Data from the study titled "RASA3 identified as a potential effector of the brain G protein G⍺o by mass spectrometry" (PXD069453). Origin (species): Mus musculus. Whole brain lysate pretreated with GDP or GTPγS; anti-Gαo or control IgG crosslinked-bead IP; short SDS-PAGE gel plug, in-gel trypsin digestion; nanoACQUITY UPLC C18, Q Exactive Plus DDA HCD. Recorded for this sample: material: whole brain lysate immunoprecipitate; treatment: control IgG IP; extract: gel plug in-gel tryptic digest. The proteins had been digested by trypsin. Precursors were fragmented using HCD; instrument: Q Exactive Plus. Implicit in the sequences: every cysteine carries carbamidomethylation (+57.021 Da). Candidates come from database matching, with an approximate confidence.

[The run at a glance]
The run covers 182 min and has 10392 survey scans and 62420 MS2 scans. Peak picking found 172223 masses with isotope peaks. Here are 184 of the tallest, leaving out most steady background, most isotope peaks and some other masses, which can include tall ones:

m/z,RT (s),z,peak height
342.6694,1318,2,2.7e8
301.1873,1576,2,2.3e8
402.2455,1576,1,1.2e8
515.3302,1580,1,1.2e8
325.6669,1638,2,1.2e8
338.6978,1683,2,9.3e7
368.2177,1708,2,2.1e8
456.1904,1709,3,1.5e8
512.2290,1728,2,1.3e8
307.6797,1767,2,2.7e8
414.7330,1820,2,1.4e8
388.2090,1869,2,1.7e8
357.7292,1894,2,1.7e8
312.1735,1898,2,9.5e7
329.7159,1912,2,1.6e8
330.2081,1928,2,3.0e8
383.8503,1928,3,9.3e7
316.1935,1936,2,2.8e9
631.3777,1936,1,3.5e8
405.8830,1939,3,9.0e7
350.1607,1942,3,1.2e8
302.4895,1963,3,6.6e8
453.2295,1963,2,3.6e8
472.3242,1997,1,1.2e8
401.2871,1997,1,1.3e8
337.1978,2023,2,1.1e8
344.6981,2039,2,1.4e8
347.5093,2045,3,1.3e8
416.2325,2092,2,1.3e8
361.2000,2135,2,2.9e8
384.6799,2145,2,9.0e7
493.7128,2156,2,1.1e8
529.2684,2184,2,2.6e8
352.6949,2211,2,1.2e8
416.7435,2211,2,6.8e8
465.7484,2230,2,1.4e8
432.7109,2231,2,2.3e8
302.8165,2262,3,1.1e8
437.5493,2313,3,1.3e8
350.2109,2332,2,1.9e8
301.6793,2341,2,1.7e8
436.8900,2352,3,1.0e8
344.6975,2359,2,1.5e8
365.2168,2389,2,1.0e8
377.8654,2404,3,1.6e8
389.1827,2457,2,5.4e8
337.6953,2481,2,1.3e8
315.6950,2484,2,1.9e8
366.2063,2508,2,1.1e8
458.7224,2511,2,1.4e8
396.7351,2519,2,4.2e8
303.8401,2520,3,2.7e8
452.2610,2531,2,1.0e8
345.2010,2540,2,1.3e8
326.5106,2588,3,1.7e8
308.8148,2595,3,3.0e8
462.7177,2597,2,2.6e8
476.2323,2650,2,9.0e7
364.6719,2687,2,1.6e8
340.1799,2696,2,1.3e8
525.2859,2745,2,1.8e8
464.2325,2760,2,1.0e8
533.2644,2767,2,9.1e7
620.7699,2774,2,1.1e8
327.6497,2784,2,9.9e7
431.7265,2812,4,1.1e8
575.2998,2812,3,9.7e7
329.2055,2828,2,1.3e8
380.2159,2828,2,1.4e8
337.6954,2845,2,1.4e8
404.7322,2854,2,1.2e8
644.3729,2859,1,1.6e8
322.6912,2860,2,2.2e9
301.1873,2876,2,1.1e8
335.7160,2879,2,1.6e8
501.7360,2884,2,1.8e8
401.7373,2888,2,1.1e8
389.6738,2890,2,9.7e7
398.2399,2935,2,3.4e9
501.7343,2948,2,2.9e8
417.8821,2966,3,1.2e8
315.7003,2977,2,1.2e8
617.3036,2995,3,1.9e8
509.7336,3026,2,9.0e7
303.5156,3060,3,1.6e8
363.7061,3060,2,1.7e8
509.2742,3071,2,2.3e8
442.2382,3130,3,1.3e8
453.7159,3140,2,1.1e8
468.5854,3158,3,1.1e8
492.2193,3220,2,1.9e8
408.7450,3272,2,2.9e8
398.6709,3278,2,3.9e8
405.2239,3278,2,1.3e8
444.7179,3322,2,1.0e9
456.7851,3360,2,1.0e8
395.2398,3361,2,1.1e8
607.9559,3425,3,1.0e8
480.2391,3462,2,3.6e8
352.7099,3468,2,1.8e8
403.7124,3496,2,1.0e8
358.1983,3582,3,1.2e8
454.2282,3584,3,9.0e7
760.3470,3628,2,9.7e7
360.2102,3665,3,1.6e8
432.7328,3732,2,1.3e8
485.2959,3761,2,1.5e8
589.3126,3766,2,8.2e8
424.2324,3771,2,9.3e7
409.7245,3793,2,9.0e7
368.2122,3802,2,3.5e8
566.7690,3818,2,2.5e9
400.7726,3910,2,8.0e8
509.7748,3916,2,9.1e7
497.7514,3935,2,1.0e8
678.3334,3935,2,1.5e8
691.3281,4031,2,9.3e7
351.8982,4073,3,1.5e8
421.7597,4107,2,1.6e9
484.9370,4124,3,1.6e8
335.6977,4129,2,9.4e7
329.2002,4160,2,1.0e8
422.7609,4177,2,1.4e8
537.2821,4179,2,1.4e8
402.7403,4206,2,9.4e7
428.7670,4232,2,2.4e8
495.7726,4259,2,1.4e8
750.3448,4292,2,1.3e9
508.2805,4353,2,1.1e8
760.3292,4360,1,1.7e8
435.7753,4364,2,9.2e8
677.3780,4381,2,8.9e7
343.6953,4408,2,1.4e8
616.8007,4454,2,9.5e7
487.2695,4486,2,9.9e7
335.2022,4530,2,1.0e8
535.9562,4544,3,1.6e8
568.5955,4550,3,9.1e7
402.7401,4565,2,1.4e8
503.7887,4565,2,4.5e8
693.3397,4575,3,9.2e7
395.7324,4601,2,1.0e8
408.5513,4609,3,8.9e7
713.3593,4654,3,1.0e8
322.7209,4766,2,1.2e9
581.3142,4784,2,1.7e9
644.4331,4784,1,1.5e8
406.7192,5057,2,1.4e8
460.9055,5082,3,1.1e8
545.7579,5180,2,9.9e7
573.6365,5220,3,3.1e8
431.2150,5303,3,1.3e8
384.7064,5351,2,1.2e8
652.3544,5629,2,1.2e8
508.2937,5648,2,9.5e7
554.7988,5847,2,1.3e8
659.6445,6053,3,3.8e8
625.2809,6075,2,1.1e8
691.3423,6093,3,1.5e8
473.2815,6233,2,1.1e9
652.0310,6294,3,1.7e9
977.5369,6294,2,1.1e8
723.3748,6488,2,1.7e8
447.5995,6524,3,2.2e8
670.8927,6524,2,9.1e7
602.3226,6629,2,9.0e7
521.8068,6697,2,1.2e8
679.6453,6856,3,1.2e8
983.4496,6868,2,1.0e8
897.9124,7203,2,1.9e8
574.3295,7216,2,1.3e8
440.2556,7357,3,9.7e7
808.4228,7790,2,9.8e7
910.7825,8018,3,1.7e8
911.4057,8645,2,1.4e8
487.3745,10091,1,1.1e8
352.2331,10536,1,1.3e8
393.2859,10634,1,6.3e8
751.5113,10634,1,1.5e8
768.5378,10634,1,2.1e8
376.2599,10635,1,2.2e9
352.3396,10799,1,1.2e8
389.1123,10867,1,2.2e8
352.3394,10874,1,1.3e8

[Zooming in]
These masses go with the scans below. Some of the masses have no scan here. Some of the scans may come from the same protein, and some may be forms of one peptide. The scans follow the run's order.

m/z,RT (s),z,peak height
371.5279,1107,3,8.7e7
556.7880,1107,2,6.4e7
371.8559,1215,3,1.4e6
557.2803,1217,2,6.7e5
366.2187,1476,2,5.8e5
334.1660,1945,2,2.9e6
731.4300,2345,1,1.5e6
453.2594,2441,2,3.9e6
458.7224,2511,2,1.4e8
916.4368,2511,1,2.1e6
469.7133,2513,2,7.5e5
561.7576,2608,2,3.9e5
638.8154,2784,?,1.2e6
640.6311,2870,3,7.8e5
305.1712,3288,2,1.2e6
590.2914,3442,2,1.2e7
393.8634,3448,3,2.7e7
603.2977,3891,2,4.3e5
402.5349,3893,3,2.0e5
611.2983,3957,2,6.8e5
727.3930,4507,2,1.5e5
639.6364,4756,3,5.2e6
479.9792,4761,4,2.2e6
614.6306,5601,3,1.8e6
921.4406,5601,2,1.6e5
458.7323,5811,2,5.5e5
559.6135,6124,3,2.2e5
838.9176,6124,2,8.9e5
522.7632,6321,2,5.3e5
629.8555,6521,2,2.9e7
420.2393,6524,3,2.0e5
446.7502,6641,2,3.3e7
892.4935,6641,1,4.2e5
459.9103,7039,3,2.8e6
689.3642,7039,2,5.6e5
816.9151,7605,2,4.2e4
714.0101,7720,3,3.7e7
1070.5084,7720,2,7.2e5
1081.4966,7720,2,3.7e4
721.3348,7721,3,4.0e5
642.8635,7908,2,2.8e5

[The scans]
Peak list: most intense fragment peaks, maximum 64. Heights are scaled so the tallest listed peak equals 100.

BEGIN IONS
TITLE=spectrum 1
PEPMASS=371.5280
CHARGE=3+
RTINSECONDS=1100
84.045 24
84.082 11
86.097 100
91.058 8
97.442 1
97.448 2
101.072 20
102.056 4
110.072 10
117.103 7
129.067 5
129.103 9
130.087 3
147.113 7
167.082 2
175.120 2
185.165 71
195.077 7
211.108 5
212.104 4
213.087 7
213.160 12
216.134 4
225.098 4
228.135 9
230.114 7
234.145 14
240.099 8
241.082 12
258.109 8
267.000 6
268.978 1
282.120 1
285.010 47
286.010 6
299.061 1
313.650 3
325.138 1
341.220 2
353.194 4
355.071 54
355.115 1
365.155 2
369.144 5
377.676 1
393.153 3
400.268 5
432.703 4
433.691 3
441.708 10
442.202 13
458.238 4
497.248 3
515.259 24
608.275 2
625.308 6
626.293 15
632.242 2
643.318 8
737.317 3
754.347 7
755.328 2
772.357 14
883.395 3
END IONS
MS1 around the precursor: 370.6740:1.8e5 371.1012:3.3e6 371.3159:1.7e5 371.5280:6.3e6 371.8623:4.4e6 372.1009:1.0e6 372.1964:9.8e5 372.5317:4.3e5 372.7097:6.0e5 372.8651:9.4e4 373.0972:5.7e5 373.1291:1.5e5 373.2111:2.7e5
Fragment ions:
84.045,imm. E-18
84.082,imm. K-17
86.097,imm. L/I
101.072,imm. Q
102.056,imm. E
110.072,imm. H
129.103,y1-18
130.087,y1-17
147.113,y1
185.165,a2
213.160,b2
216.134,y2-18
225.098,int. SH
228.135,int. VQ
230.114,int. QE-28
234.145,y2
240.099,int. QE-18
258.109,int. QE
282.120,int. GSH
313.650,y6-17^2+
341.220,b3
353.194,y3-18
377.676,y7-18^2+
441.708,y8-18^2+
442.202,y8-17^2+
458.238,y4
497.248,y5-18
515.259,y5
625.308,y6-18
626.293,y6-17
643.318,y6
754.347,y7-18
755.328,y7-17
772.357,y7
883.395,y8-17
Candidates: {"LVQEQGSHSK": "99%"}
From: Myosin-10 (Myh10, Q61879)

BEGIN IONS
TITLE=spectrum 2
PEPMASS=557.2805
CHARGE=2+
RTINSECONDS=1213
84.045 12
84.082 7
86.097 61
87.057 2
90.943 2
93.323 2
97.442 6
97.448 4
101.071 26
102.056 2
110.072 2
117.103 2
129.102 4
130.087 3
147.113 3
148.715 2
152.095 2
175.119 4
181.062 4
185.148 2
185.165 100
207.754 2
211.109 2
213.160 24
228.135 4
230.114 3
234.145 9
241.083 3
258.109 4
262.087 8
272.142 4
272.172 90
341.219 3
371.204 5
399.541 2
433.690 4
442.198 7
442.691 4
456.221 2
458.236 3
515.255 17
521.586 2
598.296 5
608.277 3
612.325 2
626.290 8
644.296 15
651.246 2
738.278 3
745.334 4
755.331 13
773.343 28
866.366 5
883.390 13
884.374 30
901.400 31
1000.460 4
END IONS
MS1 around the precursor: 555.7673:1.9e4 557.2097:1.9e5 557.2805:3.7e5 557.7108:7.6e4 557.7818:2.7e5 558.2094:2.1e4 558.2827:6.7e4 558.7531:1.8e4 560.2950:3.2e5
Against scan 1, this peptide measures about 0.98 Da heavier. Shared peaks include scan 1's b2, b3, y1, y2, y4 and y5. Shifted by that mass: scan 1's y6 to 644.296, y7 to 773.343.
Fragment ions:
84.045,imm. E-18
84.082,imm. K-17
86.097,imm. L/I
101.071,imm. Q
102.056,imm. E
110.072,imm. H
129.102,y1-18
130.087,y1-17
147.113,y1
185.165,a2
213.160,b2
228.135,int. VQ
230.114,int. QE-28
234.145,y2
258.109,int. QE
341.219,b3
371.204,y3
442.198,y8-18^2+
442.691,y8-17^2+
458.236,y4
515.255,y5
626.290,y6-18
644.296,y6
755.331,y7-18
773.343,y7
883.390,y8-18
884.374,y8-17
901.400,y8
1000.460,y9
Candidates: {"LVQEQ(deam)GSHSK": "99%"}
From: Myosin-10 (Myh10, Q61879)

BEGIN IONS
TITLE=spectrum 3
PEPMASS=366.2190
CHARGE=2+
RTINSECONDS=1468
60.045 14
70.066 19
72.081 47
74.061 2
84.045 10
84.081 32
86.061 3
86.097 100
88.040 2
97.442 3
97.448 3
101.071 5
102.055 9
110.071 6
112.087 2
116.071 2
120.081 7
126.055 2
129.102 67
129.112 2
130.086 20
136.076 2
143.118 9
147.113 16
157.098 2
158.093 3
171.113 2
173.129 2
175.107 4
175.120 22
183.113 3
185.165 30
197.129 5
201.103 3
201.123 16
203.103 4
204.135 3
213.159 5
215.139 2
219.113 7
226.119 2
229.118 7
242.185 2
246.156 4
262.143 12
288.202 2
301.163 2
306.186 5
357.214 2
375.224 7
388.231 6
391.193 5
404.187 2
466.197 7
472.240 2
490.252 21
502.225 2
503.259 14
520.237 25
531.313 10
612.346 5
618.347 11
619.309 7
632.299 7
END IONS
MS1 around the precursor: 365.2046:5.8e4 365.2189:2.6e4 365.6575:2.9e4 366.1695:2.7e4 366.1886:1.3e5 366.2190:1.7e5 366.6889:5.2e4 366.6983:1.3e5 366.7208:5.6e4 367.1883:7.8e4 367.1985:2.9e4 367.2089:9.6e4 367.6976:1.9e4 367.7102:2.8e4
Fragment ions:
60.045,a1
72.081,imm. V
84.081,imm. K-17
86.097,imm. L/I
88.040,imm. D
129.102,y1-18
130.086,y1-17
147.113,y1
173.129,a2
183.113,b2-18
201.123,b2
262.143,y2
357.214,b4
375.224,y3
531.313,y5
Candidates: {"SLVGLDK": "85%"}
From: Rab11 family-interacting protein 2 (Rab11fip2, G3XA57)

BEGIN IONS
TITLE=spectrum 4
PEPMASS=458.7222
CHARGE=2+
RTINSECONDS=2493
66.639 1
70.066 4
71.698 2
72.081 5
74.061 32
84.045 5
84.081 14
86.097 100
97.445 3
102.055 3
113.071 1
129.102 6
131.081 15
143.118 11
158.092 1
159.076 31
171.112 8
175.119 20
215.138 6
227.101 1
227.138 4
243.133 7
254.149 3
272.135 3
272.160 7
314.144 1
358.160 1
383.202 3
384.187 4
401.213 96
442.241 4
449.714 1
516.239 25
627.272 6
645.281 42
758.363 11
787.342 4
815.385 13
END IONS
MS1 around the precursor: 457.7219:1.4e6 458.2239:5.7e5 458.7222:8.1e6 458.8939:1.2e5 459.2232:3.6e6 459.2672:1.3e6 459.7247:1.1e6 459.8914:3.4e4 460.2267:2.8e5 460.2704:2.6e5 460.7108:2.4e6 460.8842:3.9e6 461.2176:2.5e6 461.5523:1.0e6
Fragment ions:
70.066,imm. P
74.061,a1
84.045,imm. E-18
86.097,imm. L/I
102.055,imm. E
131.081,a2
143.118,int. GL-28
158.092,y1-17
159.076,b2
171.112,int. GL
175.119,y1
215.138,int. LE-28
227.101,int. PE
243.133,int. LE
254.149,b3-18
272.160,b3
358.160,int. LED
383.202,y3-18
384.187,y3-17
401.213,y3
449.714,prec-18^2+
627.272,y5-18
645.281,y5
758.363,y6
815.385,y7
Candidates: {"TGLEDPER": "99%"}
From: Myosin-10 (Myh10, Q61879)

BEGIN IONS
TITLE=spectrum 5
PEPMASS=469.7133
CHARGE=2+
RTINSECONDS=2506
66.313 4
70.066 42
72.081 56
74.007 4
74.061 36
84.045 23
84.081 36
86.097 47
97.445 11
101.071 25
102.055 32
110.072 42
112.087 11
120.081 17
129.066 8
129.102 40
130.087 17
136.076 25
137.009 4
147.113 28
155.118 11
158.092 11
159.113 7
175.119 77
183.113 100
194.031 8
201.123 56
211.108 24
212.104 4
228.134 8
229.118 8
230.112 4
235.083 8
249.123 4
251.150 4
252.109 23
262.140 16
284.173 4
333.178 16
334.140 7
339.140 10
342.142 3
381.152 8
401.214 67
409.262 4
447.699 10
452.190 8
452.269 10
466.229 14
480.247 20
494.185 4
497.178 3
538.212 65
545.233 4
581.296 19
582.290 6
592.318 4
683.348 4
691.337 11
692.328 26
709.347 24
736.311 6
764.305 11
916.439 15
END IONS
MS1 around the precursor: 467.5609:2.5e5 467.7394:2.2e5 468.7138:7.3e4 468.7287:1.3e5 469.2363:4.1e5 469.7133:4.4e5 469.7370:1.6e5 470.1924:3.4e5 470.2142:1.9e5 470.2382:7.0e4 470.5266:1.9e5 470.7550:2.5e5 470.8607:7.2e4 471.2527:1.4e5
Fragment ions: nothing assigned
Candidates: unidentified

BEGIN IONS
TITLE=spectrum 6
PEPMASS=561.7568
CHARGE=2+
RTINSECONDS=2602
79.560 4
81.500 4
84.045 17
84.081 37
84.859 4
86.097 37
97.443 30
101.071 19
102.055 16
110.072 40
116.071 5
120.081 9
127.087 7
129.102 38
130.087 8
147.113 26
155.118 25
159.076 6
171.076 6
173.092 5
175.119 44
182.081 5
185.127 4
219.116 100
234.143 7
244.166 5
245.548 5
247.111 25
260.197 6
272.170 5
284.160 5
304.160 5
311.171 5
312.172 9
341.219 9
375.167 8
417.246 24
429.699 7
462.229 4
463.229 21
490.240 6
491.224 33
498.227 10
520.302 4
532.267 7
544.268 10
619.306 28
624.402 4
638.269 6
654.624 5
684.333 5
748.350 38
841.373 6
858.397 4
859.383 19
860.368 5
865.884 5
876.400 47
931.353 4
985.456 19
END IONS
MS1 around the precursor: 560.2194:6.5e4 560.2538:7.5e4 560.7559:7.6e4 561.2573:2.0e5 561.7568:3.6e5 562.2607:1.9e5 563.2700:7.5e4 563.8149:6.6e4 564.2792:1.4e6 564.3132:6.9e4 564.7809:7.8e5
Fragment ions:
84.045,imm. E-18
86.097,imm. L/I
101.071,imm. Q
102.055,imm. E
175.119,y1
219.116,a2
247.111,b2
304.160,y2
311.171,b3-64
375.167,b3
417.246,y3
429.699,y7-18^2+
532.267,y4
619.306,y5
748.350,y6
858.397,y7-18
859.383,y7-17
876.400,y7
931.353,b8-17
Candidates: {"M(ox)VQESDLER": "99%"}
From: Alpha-1,3/1,6-mannosyltransferase ALG2 (Alg2, Q9DBE8)

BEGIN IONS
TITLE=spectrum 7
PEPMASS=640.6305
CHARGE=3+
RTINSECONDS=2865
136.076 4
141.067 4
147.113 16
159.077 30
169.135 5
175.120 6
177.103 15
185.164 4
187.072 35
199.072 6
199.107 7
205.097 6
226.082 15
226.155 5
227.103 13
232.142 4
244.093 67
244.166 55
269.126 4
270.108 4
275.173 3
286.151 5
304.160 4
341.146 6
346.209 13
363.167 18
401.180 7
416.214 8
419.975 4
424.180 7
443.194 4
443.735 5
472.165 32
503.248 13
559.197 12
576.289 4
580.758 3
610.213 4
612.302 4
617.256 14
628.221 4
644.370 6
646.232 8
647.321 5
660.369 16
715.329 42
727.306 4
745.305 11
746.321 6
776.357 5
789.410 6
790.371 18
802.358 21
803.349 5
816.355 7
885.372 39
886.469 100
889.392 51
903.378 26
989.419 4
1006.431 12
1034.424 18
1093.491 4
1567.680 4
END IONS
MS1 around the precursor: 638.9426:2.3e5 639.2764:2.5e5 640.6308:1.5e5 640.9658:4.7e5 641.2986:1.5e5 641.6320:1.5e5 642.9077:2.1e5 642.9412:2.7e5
Fragment ions:
147.113,y1
269.126,b2-17
275.173,y2
286.151,b2
341.146,int. PEN
346.209,y3
401.180,b3
443.194,b8-18^2+
443.735,y8^2+
612.302,int. PENTVA
617.256,b5
660.369,y6
727.306,b6-18
745.305,b6
789.410,y7
816.355,b7
885.372,b8-18
886.469,y8
903.378,b8
1006.431,a9
1034.424,b9
Candidates: {"ERN(deam)TDQASMPENTVAQK": "95%"}
From: Myosin-10 (Myh10, Q61879)

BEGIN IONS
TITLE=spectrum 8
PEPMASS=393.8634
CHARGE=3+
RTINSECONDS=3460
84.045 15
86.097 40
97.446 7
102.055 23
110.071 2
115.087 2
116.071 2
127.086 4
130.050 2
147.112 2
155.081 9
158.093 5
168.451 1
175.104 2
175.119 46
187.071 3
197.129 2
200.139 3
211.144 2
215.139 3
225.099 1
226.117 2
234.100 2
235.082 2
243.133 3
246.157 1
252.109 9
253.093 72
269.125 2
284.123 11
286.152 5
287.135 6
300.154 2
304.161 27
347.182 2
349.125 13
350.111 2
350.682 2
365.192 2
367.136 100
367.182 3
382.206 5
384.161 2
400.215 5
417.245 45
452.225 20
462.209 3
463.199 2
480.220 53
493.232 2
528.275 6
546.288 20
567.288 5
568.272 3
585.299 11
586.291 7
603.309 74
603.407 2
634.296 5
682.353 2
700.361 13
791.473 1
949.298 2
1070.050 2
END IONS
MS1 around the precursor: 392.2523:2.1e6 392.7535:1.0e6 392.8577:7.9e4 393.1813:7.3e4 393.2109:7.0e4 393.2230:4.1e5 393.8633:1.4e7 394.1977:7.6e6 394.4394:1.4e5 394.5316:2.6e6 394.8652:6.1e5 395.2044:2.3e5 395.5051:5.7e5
Fragment ions:
84.045,imm. E-18
86.097,imm. L/I
102.055,imm. E
110.071,imm. H
127.086,int. PG-28
155.081,int. PG
158.093,y1-17
175.119,y1
187.071,int. GE
211.144,int. IP
215.139,int. EL-28
225.099,a2
235.082,b2-18
243.133,int. EL
252.109,int. HN
253.093,b2
284.123,int. PGE
286.152,y2-18
287.135,y2-17
300.154,int. GEL
304.161,y2
349.125,b3-18
350.111,b3-17
350.682,y6^2+
365.192,int. HNI
367.136,b3
382.206,int. NIPG
400.215,y3-17
417.245,y3
452.225,a4
462.209,b4-18
480.220,b4
528.275,y4-18
546.288,y4
585.299,y5-18
603.309,y5
634.296,b6
682.353,y6-18
700.361,y6
Candidates: {"DHNIPGELER": "99%"}
From: Myosin-10 (Myh10, Q61879)

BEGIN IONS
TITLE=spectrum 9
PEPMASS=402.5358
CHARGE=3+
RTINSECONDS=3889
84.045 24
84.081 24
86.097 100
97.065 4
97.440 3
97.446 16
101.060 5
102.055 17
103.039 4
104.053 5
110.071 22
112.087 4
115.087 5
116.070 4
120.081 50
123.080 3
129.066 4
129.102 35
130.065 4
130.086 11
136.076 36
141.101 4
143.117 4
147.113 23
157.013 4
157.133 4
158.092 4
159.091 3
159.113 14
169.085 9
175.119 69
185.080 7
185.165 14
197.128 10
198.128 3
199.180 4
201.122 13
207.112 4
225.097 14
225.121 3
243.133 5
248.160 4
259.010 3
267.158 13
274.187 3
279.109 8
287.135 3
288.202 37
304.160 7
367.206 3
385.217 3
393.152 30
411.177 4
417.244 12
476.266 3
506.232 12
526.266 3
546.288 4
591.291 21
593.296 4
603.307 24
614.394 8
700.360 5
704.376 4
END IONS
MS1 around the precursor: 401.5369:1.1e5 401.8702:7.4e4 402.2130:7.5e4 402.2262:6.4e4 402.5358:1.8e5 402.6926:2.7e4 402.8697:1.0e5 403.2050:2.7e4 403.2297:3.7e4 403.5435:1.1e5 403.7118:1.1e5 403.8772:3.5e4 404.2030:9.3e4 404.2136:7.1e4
Against scan 8, this peptide measures about 26.02 Da heavier. Shared peaks include that scan's y1, y2, y3, y4, y5 and y6. Moved by the same mass: that scan's b2 to 279.109, b3 to 393.152, b4 to 506.232.
Fragment ions:
84.045,imm. E-18
86.097,imm. L/I
102.055,imm. E
110.071,imm. H
112.087,imm. R-17
158.092,y1-17
175.119,y1
279.109,b2
287.135,y2-17
304.160,y2
393.152,b3
417.244,y3
506.232,b4
546.288,y4
603.307,y5
700.360,y6
Candidates: {"(+26)-DHNIPGELER": "85%"}
From: Myosin-10 (Myh10, Q61879)

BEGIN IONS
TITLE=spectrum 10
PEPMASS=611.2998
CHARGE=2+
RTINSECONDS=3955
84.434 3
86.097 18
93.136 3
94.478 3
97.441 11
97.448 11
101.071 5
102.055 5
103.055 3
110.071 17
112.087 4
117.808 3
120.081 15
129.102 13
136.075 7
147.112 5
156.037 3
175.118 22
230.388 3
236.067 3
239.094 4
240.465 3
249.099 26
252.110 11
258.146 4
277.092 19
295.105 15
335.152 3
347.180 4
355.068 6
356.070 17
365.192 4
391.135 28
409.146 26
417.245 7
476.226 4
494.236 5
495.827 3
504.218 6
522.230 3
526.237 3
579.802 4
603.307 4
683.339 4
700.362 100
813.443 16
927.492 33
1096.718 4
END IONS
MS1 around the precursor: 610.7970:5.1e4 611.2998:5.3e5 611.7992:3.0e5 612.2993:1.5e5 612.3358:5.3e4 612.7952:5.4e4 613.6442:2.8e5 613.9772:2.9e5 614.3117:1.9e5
Compared with scan 8, this peptide measures about 42.02 Da heavier. Recurring here: that scan's y1, y3, y5 and y6. Moved by the same mass: that scan's b2 to 295.105, b3 to 409.146, b4 to 522.230.
Fragment ions:
86.097,imm. L/I
102.055,imm. E
110.071,imm. H
112.087,imm. R-17
175.118,y1
252.110,int. HN
277.092,b2-18
295.105,b2
365.192,int. HNI
391.135,b3-18
409.146,b3
417.245,y3
494.236,a4
504.218,b4-18
522.230,b4
603.307,y5
683.339,y6-17
700.362,y6
813.443,y7
927.492,y8
Candidates: {"(ac)-DHNIPGELER": "80%"}
From: Myosin-10 (Myh10, Q61879), if the peptide is right

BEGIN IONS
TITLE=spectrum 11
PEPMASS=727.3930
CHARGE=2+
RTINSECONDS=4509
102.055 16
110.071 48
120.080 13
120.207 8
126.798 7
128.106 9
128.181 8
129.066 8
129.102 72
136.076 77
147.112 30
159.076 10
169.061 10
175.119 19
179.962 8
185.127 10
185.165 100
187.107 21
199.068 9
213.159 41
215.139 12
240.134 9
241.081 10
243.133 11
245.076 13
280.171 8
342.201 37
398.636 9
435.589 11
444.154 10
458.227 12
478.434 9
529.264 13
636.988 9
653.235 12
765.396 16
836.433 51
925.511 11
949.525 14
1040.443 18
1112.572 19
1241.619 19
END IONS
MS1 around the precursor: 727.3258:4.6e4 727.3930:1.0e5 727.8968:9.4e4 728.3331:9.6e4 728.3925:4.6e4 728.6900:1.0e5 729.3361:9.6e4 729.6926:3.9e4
Fragment ions:
110.071,imm. H
129.102,y1-18
136.076,imm. Y
147.112,y1
159.076,int. AS
185.127,int. LA
185.165,a2
213.159,b2
215.139,int. IQ(deam)-28
243.133,int. IQ(deam)
342.201,b3
765.396,y7
836.433,y8
925.511,b8
949.525,y9
1112.572,y10
1241.619,y11
Candidates: {"VIQ(deam)YLAHVASSHK": "99%"}
From: Myosin-10 (Myh10, Q61879) (or a close relative)

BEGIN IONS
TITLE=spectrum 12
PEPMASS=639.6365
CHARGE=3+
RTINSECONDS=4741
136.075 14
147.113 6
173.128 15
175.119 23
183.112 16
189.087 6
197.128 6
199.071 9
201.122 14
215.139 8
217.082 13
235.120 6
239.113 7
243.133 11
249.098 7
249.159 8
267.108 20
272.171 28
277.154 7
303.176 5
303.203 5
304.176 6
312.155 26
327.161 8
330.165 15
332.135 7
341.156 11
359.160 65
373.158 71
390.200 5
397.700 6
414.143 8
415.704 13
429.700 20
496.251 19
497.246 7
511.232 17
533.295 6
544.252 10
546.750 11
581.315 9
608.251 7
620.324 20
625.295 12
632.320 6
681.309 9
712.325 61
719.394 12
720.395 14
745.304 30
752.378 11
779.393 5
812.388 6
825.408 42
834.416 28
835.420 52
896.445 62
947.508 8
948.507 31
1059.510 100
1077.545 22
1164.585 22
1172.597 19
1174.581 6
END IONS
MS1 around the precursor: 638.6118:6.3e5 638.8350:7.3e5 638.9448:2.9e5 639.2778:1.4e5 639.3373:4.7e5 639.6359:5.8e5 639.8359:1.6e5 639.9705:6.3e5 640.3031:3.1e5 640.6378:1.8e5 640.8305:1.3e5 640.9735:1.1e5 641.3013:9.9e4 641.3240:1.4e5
Fragment ions:
136.075,imm. Y
173.128,int. IS-28
175.119,y1
183.112,int. IS-18
189.087,int. SE-28
199.071,int. SE-18
201.122,int. IS
217.082,int. SE
235.120,int. PH
239.113,a2
249.098,b2-18
249.159,int. IY-28
267.108,b2
277.154,int. IY
312.155,int. ISE-18
330.165,int. ISE
373.158,b6^2+
414.143,b3
429.700,b7^2+
496.251,y4
511.232,b8^2+
544.252,b5-64
546.750,b9^2+
608.251,b5
625.295,y5
681.309,b6-64
712.325,y6
745.304,b6
752.378,y13^2+
825.408,y7
896.445,y8
1059.510,y9
1172.597,y10
Candidates: {"HEM(ox)PPHIYAISESAYR": "99%"}
From: Myosin-10 (Myh10, Q61879)

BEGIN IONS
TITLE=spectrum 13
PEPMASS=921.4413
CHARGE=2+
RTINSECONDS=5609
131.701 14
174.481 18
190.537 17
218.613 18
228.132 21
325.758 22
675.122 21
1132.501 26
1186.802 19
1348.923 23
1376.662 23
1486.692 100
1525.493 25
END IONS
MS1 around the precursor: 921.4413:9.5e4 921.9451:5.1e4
Fragment ions:
228.132,b2
1132.501,y10
1376.662,b13
1486.692,y14
Candidates: {"LNQPGSIVDEGEHSFGR": "90%"}
From: Rab11 family-interacting protein 2 (Rab11fip2, G3XA57)

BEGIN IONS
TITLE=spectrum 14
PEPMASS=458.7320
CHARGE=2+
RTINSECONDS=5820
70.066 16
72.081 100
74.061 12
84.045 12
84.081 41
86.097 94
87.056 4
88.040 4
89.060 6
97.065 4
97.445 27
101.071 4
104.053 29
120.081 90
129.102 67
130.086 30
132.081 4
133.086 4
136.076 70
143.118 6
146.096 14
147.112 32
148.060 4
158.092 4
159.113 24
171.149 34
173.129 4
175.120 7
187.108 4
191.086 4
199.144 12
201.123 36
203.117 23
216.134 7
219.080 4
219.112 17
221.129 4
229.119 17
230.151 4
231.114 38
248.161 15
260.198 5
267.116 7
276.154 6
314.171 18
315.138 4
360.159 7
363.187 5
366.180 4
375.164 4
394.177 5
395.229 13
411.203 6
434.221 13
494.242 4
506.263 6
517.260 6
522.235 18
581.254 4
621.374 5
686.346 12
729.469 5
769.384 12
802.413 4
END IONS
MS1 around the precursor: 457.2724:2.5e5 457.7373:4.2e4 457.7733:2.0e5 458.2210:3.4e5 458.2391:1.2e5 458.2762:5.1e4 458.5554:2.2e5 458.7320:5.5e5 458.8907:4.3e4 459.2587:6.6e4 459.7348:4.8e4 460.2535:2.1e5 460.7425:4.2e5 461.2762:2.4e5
Fragment ions:
74.061,imm. T
84.045,imm. Q-17
84.081,imm. K-17
101.071,imm. Q
120.081,imm. F
129.102,y1-18
130.086,y1-17
136.076,imm. Y
146.096,a1
147.112,y1
203.117,a2
230.151,y2-18
231.114,b2
248.161,y2
363.187,y6-18^2+
366.180,a3
394.177,b3
395.229,y3
494.242,a4
506.263,y4-17
522.235,b4
686.346,y5
Candidates: {"(+26)-FGYQFTK": "75%"}
From: Tropomodulin-2 (Tmod2, Q9JKK7), if the peptide is right

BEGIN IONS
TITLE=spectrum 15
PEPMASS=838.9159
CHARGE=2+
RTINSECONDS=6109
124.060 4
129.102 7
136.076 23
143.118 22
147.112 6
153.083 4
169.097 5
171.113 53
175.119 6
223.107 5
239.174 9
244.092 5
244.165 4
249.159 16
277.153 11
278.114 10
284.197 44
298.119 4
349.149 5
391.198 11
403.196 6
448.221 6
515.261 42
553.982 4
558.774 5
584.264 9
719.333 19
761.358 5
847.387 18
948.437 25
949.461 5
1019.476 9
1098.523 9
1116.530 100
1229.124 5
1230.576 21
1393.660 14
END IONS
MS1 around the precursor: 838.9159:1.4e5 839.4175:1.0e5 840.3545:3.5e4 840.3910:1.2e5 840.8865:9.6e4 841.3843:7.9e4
Fragment ions:
129.102,y1-18
136.076,imm. Y
143.118,a2
147.112,y1
169.097,int. PA
171.113,b2
249.159,int. IY-28
277.153,int. IY
278.114,int. YN
284.197,b3
391.198,int. IYN
515.261,y4-18
558.774,y10^2+
584.264,int. PATQAD
719.333,y6
847.387,y7
948.437,y8
1019.476,y9
1098.523,y10-18
1116.530,y10
1230.576,y11
Candidates: {"AVIYNPATQADWT(fo)AK": "85%"}
From: Myosin-10 (Myh10, Q61879)

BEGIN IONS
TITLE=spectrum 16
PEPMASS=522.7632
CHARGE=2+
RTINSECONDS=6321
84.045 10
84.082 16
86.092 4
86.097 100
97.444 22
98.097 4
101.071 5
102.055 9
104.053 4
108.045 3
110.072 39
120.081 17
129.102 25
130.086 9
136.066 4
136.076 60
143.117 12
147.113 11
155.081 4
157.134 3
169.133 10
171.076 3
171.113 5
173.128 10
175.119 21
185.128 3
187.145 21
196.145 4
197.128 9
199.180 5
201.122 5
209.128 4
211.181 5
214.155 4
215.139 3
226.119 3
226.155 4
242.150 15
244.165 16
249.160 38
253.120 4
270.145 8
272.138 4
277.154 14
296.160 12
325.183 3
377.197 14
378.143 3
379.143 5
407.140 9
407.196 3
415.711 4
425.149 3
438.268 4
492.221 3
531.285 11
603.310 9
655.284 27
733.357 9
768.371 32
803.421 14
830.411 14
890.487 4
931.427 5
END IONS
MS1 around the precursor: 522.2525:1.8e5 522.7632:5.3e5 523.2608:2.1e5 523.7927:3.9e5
Fragment ions:
86.097,imm. L/I
104.053,imm. M
136.076,imm. Y
175.119,y1
249.160,a2
277.154,b2
377.197,y3
492.221,y4
655.284,y5
768.371,y6
931.427,y7
Candidates: {"LYLYDMAR": "99%"}
From: CST complex subunit TEN1 (Ten1, Q9D7K2)

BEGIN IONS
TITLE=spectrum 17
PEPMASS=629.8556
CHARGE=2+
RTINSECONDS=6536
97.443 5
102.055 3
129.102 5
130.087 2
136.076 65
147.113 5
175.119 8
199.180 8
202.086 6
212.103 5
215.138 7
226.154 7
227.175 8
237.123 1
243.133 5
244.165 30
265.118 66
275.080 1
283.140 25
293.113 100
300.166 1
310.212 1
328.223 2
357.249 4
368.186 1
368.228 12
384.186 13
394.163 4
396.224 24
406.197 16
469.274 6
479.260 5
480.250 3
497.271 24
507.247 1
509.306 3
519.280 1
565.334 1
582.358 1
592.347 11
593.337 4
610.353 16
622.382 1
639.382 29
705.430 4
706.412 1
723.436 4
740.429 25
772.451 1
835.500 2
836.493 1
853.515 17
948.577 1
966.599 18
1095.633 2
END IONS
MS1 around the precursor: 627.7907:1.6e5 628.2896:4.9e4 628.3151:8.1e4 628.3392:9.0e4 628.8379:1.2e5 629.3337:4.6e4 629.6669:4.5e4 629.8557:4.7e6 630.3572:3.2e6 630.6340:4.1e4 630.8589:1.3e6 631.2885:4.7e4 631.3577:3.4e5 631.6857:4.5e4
Fragment ions:
102.055,imm. E
129.102,y1-18
130.087,y1-17
136.076,imm. Y
147.113,y1
199.180,int. IL-28
212.103,int. PN
215.138,int. LT
226.154,y2-18
227.175,int. IL
243.133,int. EI
244.165,y2
265.118,a2
283.140,int. PNA
293.113,b2
310.212,int. ILT-18
328.223,int. ILT
357.249,y3
384.186,int. TPNA
396.224,int. PNAI
406.197,b3
519.280,b4
639.382,y6
740.429,y7
835.500,y8-18
836.493,y8-17
853.515,y8
966.599,y9
1095.633,y10
Candidates: {"YEILTPNAIPK": "99%"}
From: Myosin-10 (Myh10, Q61879) (or a close relative)

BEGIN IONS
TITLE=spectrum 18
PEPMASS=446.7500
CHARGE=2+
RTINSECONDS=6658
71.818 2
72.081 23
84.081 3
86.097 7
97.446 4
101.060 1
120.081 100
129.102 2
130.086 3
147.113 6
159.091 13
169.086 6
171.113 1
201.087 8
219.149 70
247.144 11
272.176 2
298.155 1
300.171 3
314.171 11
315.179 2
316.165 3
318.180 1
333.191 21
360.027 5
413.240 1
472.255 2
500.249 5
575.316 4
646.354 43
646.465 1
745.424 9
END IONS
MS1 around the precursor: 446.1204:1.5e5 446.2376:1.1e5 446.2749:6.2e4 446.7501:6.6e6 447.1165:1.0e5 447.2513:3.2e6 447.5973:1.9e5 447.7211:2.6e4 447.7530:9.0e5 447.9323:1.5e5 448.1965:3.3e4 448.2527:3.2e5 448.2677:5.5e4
Fragment ions:
72.081,imm. V
84.081,imm. K-17
86.097,imm. L/I
120.081,imm. F
129.102,y1-18
130.086,y1-17
147.113,y1
159.091,imm. W
171.113,int. VA
201.087,int. AE
219.149,a2
247.144,b2
300.171,b3-18
314.171,int. AEL
315.179,y2-18
316.165,y2-17
318.180,b3
333.191,y2
413.240,int. VAEL
500.249,int. AELW
575.316,y4
646.354,y5
745.424,y6
Candidates: {"FVAELWK": "99%"}
From: Myosin-10 (Myh10, Q61879)

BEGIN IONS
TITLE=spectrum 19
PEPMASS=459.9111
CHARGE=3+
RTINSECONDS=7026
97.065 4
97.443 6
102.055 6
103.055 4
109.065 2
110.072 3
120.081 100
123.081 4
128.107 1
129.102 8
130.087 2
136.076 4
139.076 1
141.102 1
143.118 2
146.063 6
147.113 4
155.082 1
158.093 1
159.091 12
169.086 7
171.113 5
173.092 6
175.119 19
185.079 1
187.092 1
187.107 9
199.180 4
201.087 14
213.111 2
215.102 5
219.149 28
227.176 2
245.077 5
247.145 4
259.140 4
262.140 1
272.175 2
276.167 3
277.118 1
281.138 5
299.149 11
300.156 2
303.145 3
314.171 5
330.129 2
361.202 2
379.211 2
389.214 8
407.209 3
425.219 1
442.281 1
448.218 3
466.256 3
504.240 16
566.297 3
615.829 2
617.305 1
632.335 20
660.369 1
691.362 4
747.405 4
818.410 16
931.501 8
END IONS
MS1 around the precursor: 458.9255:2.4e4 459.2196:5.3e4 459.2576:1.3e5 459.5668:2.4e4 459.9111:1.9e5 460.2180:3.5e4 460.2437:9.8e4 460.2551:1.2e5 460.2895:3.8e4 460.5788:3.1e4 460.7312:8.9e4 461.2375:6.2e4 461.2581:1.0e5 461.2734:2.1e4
Compared with scan 18, the neutral mass is about 485.23 Da heavier. Recurring here: scan 18's b2. Shifted by that mass: scan 18's y1 to 632.335 (y5 here), y2 to 818.410 (y6 here).
Fragment ions:
102.055,imm. E
120.081,imm. F
143.118,int. VA-28
158.093,y1-17
159.091,imm. W
171.113,int. VA
173.092,int. AE-28
175.119,y1
187.107,int. DV-28
201.087,int. AE
215.102,int. DV
219.149,a2
247.145,b2
300.156,int. VAE
314.171,int. AEL
330.129,int. DVD
389.214,y3
466.256,y7^2+
504.240,y4
566.297,y9^2+
615.829,y10^2+
632.335,y5
818.410,y6
931.501,y7
Candidates: {"FVAELWKDVDR": "99%"}
From: Myosin-10 (Myh10, Q61879)

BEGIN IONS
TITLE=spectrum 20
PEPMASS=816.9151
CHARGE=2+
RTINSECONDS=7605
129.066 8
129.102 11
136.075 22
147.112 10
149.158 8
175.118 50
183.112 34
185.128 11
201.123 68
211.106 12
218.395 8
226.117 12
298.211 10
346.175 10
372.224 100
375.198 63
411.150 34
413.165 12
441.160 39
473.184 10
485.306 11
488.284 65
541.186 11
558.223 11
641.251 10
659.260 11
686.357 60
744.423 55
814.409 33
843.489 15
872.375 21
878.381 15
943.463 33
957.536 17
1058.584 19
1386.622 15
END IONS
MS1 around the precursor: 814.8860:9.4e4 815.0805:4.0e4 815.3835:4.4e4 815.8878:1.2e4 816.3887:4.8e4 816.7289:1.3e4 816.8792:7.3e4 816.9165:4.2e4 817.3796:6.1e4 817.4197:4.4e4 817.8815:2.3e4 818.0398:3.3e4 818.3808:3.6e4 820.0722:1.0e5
Fragment ions:
129.102,y1-18
147.112,y1
346.175,int. PFT
372.224,y3
411.150,b4-17
485.306,y4
558.223,b5-17
659.260,b6-17
744.423,y7
843.489,y8
872.375,b8-17
957.536,y9
1058.584,y10
Candidates: {"QSDPFTNVTASLPQK": "99%"}
From: Rab11 family-interacting protein 2 (Rab11fip2, G3XA57)

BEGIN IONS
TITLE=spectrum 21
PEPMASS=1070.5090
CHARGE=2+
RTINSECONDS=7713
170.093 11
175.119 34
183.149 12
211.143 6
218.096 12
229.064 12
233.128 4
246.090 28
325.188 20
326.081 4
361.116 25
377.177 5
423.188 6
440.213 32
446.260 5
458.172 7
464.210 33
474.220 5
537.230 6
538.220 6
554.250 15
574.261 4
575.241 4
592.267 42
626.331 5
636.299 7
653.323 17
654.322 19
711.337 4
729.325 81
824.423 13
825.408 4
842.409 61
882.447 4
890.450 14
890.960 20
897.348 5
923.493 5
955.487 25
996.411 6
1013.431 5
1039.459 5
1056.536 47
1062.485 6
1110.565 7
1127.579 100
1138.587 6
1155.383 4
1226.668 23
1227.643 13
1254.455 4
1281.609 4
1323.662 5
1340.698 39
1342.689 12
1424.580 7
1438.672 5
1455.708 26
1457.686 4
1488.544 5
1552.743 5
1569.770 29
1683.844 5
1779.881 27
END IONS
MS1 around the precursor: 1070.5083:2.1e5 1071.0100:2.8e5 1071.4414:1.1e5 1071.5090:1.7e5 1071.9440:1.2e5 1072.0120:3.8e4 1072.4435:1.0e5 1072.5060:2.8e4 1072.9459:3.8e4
Fragment ions:
175.119,y1
183.149,int. PL-28
211.143,int. PL
218.096,a2
229.064,b2-17
246.090,b2
325.188,int. PLN
361.116,b3
377.177,y3
440.213,int. DPLN
458.172,b4
464.210,y4
574.261,y5-18
575.241,y5-17
592.267,y5
653.323,int. PLNDNV
729.325,y6
842.409,y7
890.450,y16^2+
890.960,y16^2+ 13C
897.348,b8-17
955.487,y8
996.411,b9-17
1013.431,b9
1056.536,y9
1127.579,y10
1323.662,y12-17
1340.698,y12
1438.672,y13-17
1455.708,y13
1552.743,y14-17
1569.770,y14
1779.881,y16
Candidates: {"NMDPLNDNVATLLHQSSDR": "99%"}
From: Myosin-10 (Myh10, Q61879)

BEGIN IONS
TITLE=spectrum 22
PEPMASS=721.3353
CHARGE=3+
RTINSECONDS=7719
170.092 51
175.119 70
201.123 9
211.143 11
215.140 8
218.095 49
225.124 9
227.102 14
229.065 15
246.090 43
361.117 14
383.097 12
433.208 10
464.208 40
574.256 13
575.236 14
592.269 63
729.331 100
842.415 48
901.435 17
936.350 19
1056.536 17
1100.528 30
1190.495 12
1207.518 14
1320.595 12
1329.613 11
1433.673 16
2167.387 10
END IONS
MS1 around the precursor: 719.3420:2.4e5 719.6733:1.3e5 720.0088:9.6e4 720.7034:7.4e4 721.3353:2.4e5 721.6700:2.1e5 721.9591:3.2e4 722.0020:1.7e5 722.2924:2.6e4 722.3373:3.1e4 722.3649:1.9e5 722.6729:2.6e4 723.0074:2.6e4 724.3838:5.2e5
Compared with scan 21, the neutral mass is about 21.98 Da heavier. Recurring here: that scan's b2, b3, y1, y4, y5, y6, y7 and y9. Moved by the same mass, divided by the ion's charge: that scan's y16^2+ to 901.435.
Fragment ions:
175.119,y1
211.143,int. PL
215.140,int. TL
218.095,a2
229.065,b2-17
246.090,b2
361.117,b3
464.208,y4
574.256,y5-18
575.236,y5-17
592.269,y5
729.331,y6
842.415,y7
901.435,y16^2+
936.350,b8
1056.536,y9
1190.495,b11-17
1207.518,b11
1320.595,b12
1433.673,b13
Candidates: {"NMDPLNDNVATLLHQSSDR and a sodium ion in place of a proton (+21.982 Da), position not fixed by the fragments": "90%"}
From: Myosin-10 (Myh10, Q61879)

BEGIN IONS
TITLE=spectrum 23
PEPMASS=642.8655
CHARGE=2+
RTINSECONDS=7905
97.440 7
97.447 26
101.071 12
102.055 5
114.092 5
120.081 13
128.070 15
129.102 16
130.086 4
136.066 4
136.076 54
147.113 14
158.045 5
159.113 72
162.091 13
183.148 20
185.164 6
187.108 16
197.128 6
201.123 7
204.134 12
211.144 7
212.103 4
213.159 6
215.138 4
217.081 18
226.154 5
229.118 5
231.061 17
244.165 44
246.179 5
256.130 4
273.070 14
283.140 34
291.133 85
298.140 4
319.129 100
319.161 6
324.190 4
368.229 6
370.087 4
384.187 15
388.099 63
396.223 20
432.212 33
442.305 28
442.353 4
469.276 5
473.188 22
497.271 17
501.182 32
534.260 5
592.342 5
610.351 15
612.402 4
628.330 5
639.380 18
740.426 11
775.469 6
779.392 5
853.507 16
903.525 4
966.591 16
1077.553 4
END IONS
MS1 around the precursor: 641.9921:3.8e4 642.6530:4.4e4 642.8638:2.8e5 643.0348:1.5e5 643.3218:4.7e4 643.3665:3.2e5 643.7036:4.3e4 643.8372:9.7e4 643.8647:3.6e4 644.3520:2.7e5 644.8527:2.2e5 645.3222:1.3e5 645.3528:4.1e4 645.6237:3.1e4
Relative to scan 17, this peptide measures about 26.02 Da heavier. Recurring here: scan 17's y1, y2, y6, y7, y8 and y9. Moved by the same mass: scan 17's b2 to 319.129, b3 to 432.212.
Fragment ions:
102.055,imm. E
129.102,y1-18
130.086,y1-17
136.076,imm. Y
147.113,y1
162.091,a1
226.154,y2-18
244.165,y2
283.140,int. PNA
291.133,a2
319.129,b2
384.187,int. TPNA
396.223,int. PNAI
432.212,b3
628.330,b5-18
639.380,y6
740.426,y7
853.507,y8
966.591,y9
Candidates: {"(+26)-YEILTPNAIPK": "85%"}
From: Myosin-10 (Myh10, Q61879) (or a close relative)

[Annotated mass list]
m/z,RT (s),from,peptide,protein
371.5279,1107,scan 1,LVQEQGSHSK,Myh10
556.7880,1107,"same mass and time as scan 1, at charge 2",LVQEQGSHSK,Myh10
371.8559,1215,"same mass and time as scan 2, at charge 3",LVQEQ(deam)GSHSK,Myh10
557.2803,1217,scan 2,LVQEQ(deam)GSHSK,Myh10
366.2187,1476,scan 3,SLVGLDK,Rab11fip2
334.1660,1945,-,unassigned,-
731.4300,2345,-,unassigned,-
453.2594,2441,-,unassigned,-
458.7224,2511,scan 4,TGLEDPER,Myh10
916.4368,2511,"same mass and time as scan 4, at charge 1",TGLEDPER,Myh10
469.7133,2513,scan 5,unassigned,-
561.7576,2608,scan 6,M(ox)VQESDLER,Alg2
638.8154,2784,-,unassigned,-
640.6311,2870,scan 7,ERN(deam)TDQASMPENTVAQK,Myh10
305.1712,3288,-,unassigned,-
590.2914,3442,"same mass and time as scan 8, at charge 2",DHNIPGELER,Myh10
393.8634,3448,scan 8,DHNIPGELER,Myh10
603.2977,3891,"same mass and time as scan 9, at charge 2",(+26)-DHNIPGELER,Myh10
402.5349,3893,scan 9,(+26)-DHNIPGELER,Myh10
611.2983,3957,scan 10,(ac)-DHNIPGELER (uncertain),"Myh10, if the peptide is right"
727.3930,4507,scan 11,VIQ(deam)YLAHVASSHK,Myh10 (or a close relative)
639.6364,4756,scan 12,HEM(ox)PPHIYAISESAYR,Myh10
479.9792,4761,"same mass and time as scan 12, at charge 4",HEM(ox)PPHIYAISESAYR,Myh10
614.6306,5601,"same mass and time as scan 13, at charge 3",LNQPGSIVDEGEHSFGR,Rab11fip2
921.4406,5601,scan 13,LNQPGSIVDEGEHSFGR,Rab11fip2
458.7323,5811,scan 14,(+26)-FGYQFTK (uncertain),"Tmod2, if the peptide is right"
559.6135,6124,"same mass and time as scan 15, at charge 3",AVIYNPATQADWT(fo)AK,Myh10
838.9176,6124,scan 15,AVIYNPATQADWT(fo)AK,Myh10
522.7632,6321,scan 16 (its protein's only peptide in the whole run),LYLYDMAR,Ten1 (rests on one peptide)
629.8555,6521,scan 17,YEILTPNAIPK,Myh10 (or a close relative)
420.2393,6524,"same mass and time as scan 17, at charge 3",YEILTPNAIPK,Myh10 (or a close relative)
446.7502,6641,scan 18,FVAELWK,Myh10
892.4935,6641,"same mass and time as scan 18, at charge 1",FVAELWK,Myh10
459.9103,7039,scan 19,FVAELWKDVDR,Myh10
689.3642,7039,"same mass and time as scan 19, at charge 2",FVAELWKDVDR,Myh10
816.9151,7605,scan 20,QSDPFTNVTASLPQK,Rab11fip2
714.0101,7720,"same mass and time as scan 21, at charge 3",NMDPLNDNVATLLHQSSDR,Myh10
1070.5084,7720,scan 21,NMDPLNDNVATLLHQSSDR,Myh10
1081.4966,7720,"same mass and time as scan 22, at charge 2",NMDPLNDNVATLLHQSSDR with a sodium ion in place of a proton (+21.982 Da); the site is not settled,Myh10
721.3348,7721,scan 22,NMDPLNDNVATLLHQSSDR + a sodium ion in place of a proton (+21.982 Da) (site open),Myh10
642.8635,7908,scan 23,(+26)-YEILTPNAIPK,Myh10 (or a close relative)

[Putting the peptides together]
- Scans 1, 2, 4, 7, 8, 9, 11, 12, 15, 17, 18, 19, 21, 22 and 23: 11 peptides of Myosin-10 (Myh10, Q61879). These scans cover residues 5-12, 19-33, 148-163, 191-203, 207-216, 364-380, 553-562, 595-624 and 728-738 of its 1976 residues. 2 of the peptides could also come from a close relative. Scan 10 may belong here too.
- Scans 3, 13 and 20: 3 peptides of Rab11 family-interacting protein 2 (Rab11fip2, G3XA57). These scans cover residues 90-96 and 283-314 of its 512 residues.